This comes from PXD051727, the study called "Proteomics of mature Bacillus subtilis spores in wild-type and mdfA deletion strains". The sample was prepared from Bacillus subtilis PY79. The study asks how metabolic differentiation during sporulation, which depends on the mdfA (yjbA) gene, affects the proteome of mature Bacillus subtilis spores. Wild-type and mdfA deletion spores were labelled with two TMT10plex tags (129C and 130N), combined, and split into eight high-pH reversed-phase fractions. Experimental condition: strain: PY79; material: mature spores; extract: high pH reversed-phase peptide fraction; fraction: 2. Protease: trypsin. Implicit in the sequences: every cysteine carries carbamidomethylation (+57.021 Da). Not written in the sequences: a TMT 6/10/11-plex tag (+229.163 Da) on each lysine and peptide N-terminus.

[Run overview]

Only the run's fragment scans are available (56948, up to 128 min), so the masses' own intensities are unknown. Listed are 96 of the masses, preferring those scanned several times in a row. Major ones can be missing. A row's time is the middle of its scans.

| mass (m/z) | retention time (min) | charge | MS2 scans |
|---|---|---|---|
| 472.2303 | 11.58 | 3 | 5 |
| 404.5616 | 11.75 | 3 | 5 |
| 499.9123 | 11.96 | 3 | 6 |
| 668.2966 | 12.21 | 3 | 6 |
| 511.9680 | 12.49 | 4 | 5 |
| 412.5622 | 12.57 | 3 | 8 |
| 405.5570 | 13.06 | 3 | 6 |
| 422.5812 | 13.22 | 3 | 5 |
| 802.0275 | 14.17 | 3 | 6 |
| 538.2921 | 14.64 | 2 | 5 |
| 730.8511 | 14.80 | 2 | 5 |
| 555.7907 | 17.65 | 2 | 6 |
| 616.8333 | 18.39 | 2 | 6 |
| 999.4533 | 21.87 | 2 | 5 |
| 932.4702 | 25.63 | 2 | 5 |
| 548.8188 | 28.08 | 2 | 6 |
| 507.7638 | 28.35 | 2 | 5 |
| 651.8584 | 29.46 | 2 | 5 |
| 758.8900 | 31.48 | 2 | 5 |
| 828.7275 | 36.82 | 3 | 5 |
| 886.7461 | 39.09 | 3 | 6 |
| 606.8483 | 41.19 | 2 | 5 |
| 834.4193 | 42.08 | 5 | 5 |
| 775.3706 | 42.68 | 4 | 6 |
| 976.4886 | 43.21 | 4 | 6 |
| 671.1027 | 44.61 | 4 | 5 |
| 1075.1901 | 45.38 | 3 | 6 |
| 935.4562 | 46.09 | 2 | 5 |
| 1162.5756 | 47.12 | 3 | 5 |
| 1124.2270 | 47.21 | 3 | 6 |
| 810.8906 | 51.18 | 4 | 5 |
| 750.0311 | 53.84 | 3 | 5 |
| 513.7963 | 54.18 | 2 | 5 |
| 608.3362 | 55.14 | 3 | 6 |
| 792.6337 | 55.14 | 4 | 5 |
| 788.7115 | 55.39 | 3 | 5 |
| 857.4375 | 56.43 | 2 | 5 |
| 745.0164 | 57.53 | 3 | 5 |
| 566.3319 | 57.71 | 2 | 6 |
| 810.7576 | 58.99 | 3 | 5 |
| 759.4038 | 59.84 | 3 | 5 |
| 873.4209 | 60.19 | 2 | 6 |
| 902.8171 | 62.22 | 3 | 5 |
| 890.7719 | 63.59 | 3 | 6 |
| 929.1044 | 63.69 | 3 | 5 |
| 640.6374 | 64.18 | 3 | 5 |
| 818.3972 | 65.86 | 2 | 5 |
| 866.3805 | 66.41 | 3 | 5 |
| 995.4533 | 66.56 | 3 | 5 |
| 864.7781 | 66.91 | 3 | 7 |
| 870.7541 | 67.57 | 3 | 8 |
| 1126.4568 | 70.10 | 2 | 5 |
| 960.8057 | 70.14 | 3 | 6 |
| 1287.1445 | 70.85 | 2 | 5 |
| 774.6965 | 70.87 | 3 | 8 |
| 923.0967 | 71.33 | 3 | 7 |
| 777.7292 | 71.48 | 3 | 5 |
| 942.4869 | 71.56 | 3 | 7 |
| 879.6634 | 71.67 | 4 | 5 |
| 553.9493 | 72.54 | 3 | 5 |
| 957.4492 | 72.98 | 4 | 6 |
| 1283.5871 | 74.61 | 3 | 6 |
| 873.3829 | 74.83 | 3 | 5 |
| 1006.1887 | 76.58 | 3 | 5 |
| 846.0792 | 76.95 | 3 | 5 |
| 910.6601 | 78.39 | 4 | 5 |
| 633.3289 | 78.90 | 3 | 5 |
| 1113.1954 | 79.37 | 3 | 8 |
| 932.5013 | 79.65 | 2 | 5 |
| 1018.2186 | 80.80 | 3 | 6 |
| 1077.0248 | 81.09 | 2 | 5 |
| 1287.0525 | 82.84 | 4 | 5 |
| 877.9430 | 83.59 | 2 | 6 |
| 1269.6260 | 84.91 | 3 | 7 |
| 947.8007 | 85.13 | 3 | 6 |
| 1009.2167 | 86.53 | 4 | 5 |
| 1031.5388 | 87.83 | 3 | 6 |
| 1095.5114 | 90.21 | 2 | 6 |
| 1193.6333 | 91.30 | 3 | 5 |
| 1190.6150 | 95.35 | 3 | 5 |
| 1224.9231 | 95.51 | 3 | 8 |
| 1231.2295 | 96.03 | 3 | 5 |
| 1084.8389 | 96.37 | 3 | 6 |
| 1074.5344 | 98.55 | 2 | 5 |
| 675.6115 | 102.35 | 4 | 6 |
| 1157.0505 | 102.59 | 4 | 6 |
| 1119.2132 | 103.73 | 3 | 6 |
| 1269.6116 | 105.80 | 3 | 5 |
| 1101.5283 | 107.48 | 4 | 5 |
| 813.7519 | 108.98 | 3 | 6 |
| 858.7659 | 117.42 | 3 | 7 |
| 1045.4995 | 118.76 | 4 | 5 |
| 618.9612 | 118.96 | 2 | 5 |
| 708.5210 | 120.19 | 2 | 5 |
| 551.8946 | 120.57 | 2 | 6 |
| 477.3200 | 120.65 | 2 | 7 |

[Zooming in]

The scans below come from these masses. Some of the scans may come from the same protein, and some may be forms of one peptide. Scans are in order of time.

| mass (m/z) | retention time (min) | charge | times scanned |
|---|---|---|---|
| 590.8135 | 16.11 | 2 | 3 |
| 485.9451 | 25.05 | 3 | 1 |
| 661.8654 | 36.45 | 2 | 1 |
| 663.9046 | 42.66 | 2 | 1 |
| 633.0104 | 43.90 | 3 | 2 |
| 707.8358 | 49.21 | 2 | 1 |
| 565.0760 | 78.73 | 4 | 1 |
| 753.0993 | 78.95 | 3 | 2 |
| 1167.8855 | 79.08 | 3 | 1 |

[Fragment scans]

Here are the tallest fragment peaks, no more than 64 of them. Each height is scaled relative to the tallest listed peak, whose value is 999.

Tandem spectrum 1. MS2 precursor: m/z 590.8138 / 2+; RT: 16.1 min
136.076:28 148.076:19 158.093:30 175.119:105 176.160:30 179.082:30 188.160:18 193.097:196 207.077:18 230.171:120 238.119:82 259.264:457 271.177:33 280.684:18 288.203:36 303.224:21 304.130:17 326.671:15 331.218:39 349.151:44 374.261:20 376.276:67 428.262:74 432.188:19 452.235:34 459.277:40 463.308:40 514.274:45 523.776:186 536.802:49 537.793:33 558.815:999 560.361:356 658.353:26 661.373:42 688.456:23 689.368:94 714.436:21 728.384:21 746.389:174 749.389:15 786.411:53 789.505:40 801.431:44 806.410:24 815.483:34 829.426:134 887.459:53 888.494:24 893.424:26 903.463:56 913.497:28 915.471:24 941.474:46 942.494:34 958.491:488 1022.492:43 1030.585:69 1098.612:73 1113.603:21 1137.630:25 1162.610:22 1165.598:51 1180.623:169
Top candidate: TQTEGM[Oxidation]LR, fairly high, 90%
From: Probable N-acetyl-alpha-D-glucosaminyl L-malate deacetylase 2 (bshB2, O31857)
Explained peaks: y1-NH3 at 158.093, y1 at 175.119, tag ion at 230.171, y4-NH3²⁺ at 238.119, y2-NH3 at 271.177, y2 at 288.203, a1 at 303.224, b1 at 331.218, y4-CH4SO at 428.262, b2 at 459.277, precursor-CH4SO²⁺ at 558.815, y6-CH4SO at 658.353, a4 at 661.373, b4 at 689.368, b5-H2O at 728.384, b5 at 746.389, y7-CH4SO at 786.411, b6-CH4SO at 829.426, b6 at 893.424, precursor at 1180.623

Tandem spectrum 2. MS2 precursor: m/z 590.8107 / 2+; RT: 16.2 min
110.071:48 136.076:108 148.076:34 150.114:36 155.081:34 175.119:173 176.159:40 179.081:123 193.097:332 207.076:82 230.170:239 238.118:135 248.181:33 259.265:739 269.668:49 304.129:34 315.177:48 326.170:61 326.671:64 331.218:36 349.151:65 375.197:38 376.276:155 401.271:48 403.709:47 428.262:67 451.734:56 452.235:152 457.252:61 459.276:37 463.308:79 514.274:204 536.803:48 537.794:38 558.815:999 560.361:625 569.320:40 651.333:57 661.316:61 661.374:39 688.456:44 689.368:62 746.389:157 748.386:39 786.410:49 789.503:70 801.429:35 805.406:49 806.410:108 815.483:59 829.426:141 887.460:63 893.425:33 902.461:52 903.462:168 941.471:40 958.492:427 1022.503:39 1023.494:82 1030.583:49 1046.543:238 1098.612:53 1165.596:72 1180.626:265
Same precursor as scan 1 and at about the same time. The peaks in common include that scan's b1, b2, b4, b5, b6 and y1.
Top candidate: TQTEGM[Oxidation]LR, fairly high, 90%
From: Probable N-acetyl-alpha-D-glucosaminyl L-malate deacetylase 2 (bshB2, O31857)
Explained peaks: y1 at 175.119, tag ion at 230.170, y4-NH3²⁺ at 238.118, b1 at 331.218, y4-CH4SO at 428.262, b2 at 459.276, precursor-CH4SO²⁺ at 558.815, a4 at 661.374, b4 at 689.368, b5 at 746.389, y7-CH4SO at 786.410, b6-CH4SO at 829.426, b6 at 893.425, precursor at 1180.626

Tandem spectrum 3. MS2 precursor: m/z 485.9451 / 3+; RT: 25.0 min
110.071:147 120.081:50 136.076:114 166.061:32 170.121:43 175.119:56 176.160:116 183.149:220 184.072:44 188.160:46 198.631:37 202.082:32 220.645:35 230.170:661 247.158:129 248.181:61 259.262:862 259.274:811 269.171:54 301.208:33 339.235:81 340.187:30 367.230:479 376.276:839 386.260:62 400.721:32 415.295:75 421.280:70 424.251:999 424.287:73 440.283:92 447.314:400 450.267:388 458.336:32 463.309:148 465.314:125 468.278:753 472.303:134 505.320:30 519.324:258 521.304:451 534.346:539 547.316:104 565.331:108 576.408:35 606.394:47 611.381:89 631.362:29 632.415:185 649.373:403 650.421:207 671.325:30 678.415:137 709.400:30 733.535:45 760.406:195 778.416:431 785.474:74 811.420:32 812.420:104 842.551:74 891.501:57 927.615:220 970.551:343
Top candidate: HTPIEDSAK, high, 99%
From: Gluconokinase (gntK, P12011)
Explained peaks: imm H at 110.071, tag ion at 230.170, a1 at 339.235, internal PIE at 340.187, b1 at 367.230, y1 at 376.276, a2 at 440.283, y2 at 447.314, b2-H2O at 450.267, b2 at 468.278, y3 at 534.346, b3-H2O at 547.316, b3 at 565.331, y4-H2O at 631.362, y4 at 649.373, a4 at 650.421, b4 at 678.415, y5-H2O at 760.406, y5 at 778.416, y6 at 891.501, y7-H2O at 970.551

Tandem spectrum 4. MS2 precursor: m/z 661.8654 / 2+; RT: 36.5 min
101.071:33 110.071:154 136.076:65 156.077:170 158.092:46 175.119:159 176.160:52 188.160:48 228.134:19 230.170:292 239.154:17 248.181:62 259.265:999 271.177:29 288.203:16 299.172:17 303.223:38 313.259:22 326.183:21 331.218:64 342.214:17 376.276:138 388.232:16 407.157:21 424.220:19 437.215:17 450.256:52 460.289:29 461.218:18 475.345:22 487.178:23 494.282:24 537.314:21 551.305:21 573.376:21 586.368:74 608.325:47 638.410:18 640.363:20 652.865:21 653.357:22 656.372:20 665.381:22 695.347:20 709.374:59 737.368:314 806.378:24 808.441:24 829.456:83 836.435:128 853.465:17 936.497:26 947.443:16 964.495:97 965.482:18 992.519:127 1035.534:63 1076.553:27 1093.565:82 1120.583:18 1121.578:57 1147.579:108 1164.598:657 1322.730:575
Top candidate: TYGGEVQAIR, high, 99%
From: Oligopeptide transport ATP-binding protein OppD (oppD, P24136)
Explained peaks: imm Q at 101.071, imm Y at 136.076, y1-NH3 at 158.092, y1 at 175.119, tag ion at 230.170, y2-NH3 at 271.177, y2 at 288.203, internal VQA at 299.172, a1 at 303.223, b1 at 331.218, y3-NH3 at 342.214, internal YGGE at 407.157, b2 at 494.282, b3 at 551.305, y5 at 586.368, b4 at 608.325, precursor-H2O²⁺ at 652.865, precursor-NH3²⁺ at 653.357, a5 at 709.374, b5 at 737.368, a6 at 808.441, y8 at 829.456, b6 at 836.435, a7 at 936.497, b7 at 964.495, y9 at 992.519, b8 at 1035.534, precursor at 1322.730

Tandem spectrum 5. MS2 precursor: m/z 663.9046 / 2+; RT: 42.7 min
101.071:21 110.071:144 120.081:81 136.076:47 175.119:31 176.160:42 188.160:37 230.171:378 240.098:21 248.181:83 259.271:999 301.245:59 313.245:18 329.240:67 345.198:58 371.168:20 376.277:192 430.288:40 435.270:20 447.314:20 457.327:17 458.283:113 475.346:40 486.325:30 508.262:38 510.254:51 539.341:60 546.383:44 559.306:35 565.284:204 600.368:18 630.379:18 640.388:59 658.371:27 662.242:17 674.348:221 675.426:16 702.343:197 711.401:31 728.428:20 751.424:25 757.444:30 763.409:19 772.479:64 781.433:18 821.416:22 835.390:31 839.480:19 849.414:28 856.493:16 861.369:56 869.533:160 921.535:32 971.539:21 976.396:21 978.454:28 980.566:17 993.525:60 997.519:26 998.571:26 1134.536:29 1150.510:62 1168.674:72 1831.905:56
Top candidate: VEPPEAVK, high, 99%
From: Oligopeptide transport ATP-binding protein OppD (oppD, P24136)
Explained peaks: tag ion at 230.171, a1 at 301.245, b1 at 329.240, y1 at 376.277, a2 at 430.288, y6²⁺ at 435.270, b2 at 458.283, y2 at 475.346, y3 at 546.383, y4 at 675.426, y5 at 772.479, b5 at 781.433, y6 at 869.533, y7-H2O at 980.566, y7 at 998.571

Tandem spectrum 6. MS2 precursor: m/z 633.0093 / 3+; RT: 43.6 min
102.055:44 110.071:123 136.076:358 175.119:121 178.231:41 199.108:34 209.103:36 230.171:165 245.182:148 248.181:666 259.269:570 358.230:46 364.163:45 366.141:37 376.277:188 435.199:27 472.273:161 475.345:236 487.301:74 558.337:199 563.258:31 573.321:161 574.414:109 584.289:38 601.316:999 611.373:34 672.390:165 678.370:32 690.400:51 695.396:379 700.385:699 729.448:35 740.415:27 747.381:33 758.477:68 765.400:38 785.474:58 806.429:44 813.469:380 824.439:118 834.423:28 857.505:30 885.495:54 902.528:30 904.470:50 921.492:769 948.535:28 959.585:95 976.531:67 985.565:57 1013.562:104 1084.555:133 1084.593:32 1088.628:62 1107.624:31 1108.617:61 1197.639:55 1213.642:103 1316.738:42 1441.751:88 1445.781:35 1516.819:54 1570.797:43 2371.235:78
Top candidate: GANEVLYPEHAQALR, high, 99%
From: Pyridoxine kinase (pdxK, P39610)
Explained peaks: imm E at 102.055, imm H at 110.071, imm Y at 136.076, y1 at 175.119, internal HA at 209.103, tag ion at 230.171, b2 at 358.230, internal PEH at 364.163, internal PEHA at 435.199, b3 at 472.273, y4 at 487.301, y5 at 558.337, internal PEHAQ at 563.258, a4 at 573.321, b4-NH3 at 584.289, b4 at 601.316, a5 at 672.390, y6-NH3 at 678.370, y6 at 695.396, b5 at 700.385, a6 at 785.474, y7-H2O at 806.429, b6 at 813.469, y7 at 824.439, y8-NH3 at 904.470, y8 at 921.492, a7 at 948.535, b7 at 976.531, y9 at 1084.555, y10 at 1197.639

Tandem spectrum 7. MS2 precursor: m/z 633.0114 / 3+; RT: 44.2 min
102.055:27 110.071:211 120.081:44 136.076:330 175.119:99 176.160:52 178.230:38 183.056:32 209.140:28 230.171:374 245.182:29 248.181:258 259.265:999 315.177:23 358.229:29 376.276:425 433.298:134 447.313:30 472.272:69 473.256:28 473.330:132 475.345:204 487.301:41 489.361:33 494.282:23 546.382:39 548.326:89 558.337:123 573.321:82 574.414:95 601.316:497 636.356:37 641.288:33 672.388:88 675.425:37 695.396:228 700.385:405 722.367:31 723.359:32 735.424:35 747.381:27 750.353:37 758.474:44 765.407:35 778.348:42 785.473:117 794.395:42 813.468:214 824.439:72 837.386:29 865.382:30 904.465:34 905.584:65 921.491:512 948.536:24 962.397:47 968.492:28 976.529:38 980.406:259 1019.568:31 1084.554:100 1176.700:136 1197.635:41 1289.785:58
The same precursor as scan 6. Recurring here: scan 6's y1, y4, y5, y6, y7, y8, y9 and y10.
Top candidate: GANEVLYPEHAQALR, high, 99%
From: Pyridoxine kinase (pdxK, P39610)
Explained peaks: imm E at 102.055, imm H at 110.071, imm Y at 136.076, y1 at 175.119, tag ion at 230.171, b2 at 358.229, b3 at 472.272, y4 at 487.301, y5 at 558.337, a4 at 573.321, b4 at 601.316, a5 at 672.388, y6 at 695.396, b5 at 700.385, a6 at 785.473, b6 at 813.468, y7 at 824.439, y8-NH3 at 904.465, y8 at 921.491, a7 at 948.536, b7 at 976.529, y9 at 1084.554, y10 at 1197.635

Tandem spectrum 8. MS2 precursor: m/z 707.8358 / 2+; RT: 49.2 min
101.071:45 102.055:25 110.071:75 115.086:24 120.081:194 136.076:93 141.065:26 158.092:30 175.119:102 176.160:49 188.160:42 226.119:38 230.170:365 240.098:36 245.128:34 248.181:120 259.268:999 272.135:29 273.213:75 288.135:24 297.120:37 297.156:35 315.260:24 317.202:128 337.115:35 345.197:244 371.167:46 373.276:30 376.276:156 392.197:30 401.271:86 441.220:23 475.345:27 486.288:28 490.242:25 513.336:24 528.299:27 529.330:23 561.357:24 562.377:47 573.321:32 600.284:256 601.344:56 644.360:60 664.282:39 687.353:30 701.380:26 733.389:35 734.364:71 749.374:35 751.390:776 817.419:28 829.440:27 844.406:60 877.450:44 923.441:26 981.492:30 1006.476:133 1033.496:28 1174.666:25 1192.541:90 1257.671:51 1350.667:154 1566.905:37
Top candidate: N[Deamidated]M[Oxidation]GDPFFANR, low, 50%
From: Probable N-acetyl-alpha-D-glucosaminyl L-malate deacetylase 2 (bshB2, O31857), if the peptide is right
Explained peaks: imm F at 120.081, y1-NH3 at 158.092, y1 at 175.119, tag ion at 230.170, y2-NH3 at 272.135, a1 at 317.202, b1 at 345.197, internal PFF at 392.197, y4-NH3 at 490.242, b4-CH4SO at 600.284, b4 at 664.282, y6-NH3 at 734.364, y6 at 751.390, b6-CH4SO at 844.406, y8 at 923.441, y9-CH4SO at 1006.476

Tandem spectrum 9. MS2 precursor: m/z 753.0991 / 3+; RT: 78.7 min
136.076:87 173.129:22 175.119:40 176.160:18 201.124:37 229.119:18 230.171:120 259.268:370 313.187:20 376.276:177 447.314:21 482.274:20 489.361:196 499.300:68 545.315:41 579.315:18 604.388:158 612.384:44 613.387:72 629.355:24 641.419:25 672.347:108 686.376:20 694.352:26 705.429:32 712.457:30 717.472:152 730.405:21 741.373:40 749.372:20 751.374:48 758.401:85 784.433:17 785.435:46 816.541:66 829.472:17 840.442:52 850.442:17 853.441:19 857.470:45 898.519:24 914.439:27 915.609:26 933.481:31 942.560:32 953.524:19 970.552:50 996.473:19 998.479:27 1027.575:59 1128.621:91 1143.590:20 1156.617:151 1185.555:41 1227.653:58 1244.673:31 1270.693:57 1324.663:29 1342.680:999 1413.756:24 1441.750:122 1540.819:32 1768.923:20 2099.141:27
Top candidate: NREEVLGEADVVLDIK, high, 99%
From: Probable N-acetyl-alpha-D-glucosaminyl L-malate deacetylase 2 (bshB2, O31857)
Explained peaks: internal EV-CO at 201.124, internal EV at 229.119, tag ion at 230.171, y1 at 376.276, y2 at 489.361, y3 at 604.388, b3 at 629.355, y4 at 717.472, a4 at 730.405, b4-NH3 at 741.373, b4 at 758.401, y5 at 816.541, a5 at 829.472, b5-NH3 at 840.442, b5 at 857.470, y6 at 915.609, a6 at 942.560, b6-NH3 at 953.524, b6 at 970.552, b7 at 1027.575, a8 at 1128.621, b8 at 1156.617, b9 at 1227.653, b10-H2O at 1324.663, b10 at 1342.680, a11 at 1413.756, b11 at 1441.750, b12 at 1540.819, b14 at 1768.923
Likely interfering peptide: LSDM[Oxidation]GYTVEDLGDIPINR (3+, m/z 751.72): y1 at 175.119, y4 at 499.300, b3 at 545.315, y5 at 612.384, b5 at 749.372, y7 at 784.433

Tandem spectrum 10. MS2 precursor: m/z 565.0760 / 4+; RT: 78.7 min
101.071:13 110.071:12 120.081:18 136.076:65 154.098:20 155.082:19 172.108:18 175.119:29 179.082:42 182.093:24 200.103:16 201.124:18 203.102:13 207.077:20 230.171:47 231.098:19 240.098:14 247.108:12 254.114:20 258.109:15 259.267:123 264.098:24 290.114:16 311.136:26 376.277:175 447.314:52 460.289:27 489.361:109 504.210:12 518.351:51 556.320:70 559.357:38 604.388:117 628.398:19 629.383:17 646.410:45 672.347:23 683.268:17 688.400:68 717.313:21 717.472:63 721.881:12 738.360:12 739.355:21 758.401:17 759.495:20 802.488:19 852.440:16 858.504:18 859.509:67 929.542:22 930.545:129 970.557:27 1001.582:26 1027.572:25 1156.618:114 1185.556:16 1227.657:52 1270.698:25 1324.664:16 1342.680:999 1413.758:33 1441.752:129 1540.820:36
The same neutral mass as scan 9, at another charge and at about the same time. Shared peaks include that scan's b9, b10, b11, b12, y1, y2, y3 and y4.
Top candidate: NREEVLGEADVVLDIK, high, 99%
From: Probable N-acetyl-alpha-D-glucosaminyl L-malate deacetylase 2 (bshB2, O31857)
Explained peaks: tag ion at 230.171, internal GEA-H2O at 240.098, internal GEA at 258.109, y1 at 376.277, y2 at 489.361, y3 at 604.388, y4 at 717.472, b4 at 758.401, b6 at 970.557, b7 at 1027.572, b8 at 1156.618, b9 at 1227.657, b10-H2O at 1324.664, b10 at 1342.680, a11 at 1413.758, b11 at 1441.752, b12 at 1540.820

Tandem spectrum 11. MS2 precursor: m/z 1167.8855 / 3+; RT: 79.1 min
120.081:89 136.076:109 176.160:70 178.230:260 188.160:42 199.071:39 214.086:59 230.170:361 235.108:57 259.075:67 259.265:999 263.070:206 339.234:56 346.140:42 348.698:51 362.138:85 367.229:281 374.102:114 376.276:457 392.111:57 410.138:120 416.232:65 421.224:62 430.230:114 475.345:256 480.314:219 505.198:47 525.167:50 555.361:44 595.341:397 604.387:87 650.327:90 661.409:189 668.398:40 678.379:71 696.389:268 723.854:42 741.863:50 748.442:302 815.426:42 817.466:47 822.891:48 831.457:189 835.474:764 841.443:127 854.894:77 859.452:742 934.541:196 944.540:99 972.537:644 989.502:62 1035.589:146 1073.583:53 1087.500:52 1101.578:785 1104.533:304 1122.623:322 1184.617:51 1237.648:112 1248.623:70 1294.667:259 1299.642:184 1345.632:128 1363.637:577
Top candidate: HIDTYLEM[Oxidation]DFM[Oxidation]DVSSYGNSTVSSGEVK, high, 99%
From: Hypoxanthine-guanine phosphoribosyltransferase (hprT, P37472)
Explained peaks: imm F at 120.081, imm Y at 136.076, tag ion at 230.170, internal M[Oxidation]D at 263.070, a1 at 339.234, b4²⁺ at 348.698, internal M[Oxidation]DV at 362.138, b1 at 367.229, internal EM[Oxidation]D-H2O at 374.102, y1 at 376.276, internal EM[Oxidation]D at 392.111, internal M[Oxidation]DF at 410.138, b5-H2O²⁺ at 421.224, b5²⁺ at 430.230, y2 at 475.345, b2 at 480.314, internal LEM[Oxidation]D at 505.198, internal DFM[Oxidation]D at 525.167, b3 at 595.341, y3 at 604.387, y4 at 661.409, a4 at 668.398, b4-H2O at 678.379, b4 at 696.389, y5 at 748.442, y6-H2O at 817.466, a5 at 831.457, y6 at 835.474, b5-H2O at 841.443, b5 at 859.452, y7 at 934.541, a6 at 944.540, b6 at 972.537, y8 at 1035.589, a7 at 1073.583, b7 at 1101.578, y9 at 1122.623, b8-CH4SO at 1184.617, b8 at 1248.623, b9-CH4SO at 1299.642, b9-H2O at 1345.632, b9 at 1363.637

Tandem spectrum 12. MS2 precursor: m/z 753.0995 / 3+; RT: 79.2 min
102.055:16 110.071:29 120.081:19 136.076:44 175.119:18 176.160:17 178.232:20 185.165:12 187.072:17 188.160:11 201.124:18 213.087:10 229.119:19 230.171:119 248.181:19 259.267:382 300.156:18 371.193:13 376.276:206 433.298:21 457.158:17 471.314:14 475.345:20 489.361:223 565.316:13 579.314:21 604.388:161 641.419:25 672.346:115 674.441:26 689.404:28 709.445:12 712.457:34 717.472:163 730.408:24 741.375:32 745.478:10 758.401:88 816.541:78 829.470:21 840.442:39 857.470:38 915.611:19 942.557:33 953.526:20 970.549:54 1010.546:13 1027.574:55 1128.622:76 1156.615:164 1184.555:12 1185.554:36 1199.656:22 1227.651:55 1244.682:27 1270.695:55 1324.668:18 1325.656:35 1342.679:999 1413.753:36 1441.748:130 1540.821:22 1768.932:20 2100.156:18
Same precursor as scan 9. Shared peaks include that scan's b12, b14, y1, y2, y3, y4, y5 and y6.
Top candidate: NREEVLGEADVVLDIK, high, 99%
From: Probable N-acetyl-alpha-D-glucosaminyl L-malate deacetylase 2 (bshB2, O31857)
Explained peaks: imm E at 102.055, internal GE at 187.072, internal EV-CO at 201.124, internal EV at 229.119, tag ion at 230.171, internal LGE at 300.156, b4-NH3²⁺ at 371.193, y1 at 376.276, y2 at 489.361, y3 at 604.388, y4 at 717.472, a4 at 730.408, b4-NH3 at 741.375, b4 at 758.401, y5 at 816.541, a5 at 829.470, b5-NH3 at 840.442, b5 at 857.470, y6 at 915.611, a6 at 942.557, b6-NH3 at 953.526, b6 at 970.549, b7-NH3 at 1010.546, b7 at 1027.574, a8 at 1128.622, b8 at 1156.615, a9 at 1199.656, b9 at 1227.651, b10-H2O at 1324.668, b10-NH3 at 1325.656, b10 at 1342.679, a11 at 1413.753, b11 at 1441.748, b12 at 1540.821, b14 at 1768.932

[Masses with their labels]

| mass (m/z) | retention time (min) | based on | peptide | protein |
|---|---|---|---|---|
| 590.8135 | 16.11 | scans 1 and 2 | TQTEGM[Oxidation]LR | bshB2 |
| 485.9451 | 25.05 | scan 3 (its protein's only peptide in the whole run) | HTPIEDSAK | gntK (rests on one peptide) |
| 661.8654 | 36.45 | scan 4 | TYGGEVQAIR | oppD |
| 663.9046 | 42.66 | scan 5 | VEPPEAVK | oppD |
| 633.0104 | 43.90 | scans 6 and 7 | GANEVLYPEHAQALR | pdxK |
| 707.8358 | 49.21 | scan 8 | N[Deamidated]M[Oxidation]GDPFFANR (only a guess) | bshB2, if the peptide is right |
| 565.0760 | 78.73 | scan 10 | NREEVLGEADVVLDIK | bshB2 |
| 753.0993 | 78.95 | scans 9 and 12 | NREEVLGEADVVLDIK | bshB2 |
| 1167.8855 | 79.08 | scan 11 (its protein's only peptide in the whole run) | HIDTYLEM[Oxidation]DFM[Oxidation]DVSSYGNSTVSSGEVK | hprT (rests on one peptide) |

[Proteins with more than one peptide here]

- Scans 1, 2, 9, 10 and 12: 2 peptides of Probable N-acetyl-alpha-D-glucosaminyl L-malate deacetylase 2 (bshB2, O31857). These scans cover residues 155-170 and 185-192 of its 221 residues. Scan 8 may belong here too.
- Scans 4 and 5: 2 peptides of Oligopeptide transport ATP-binding protein OppD (oppD, P24136). These scans cover residues 19-28 and 331-338 of its 358 residues.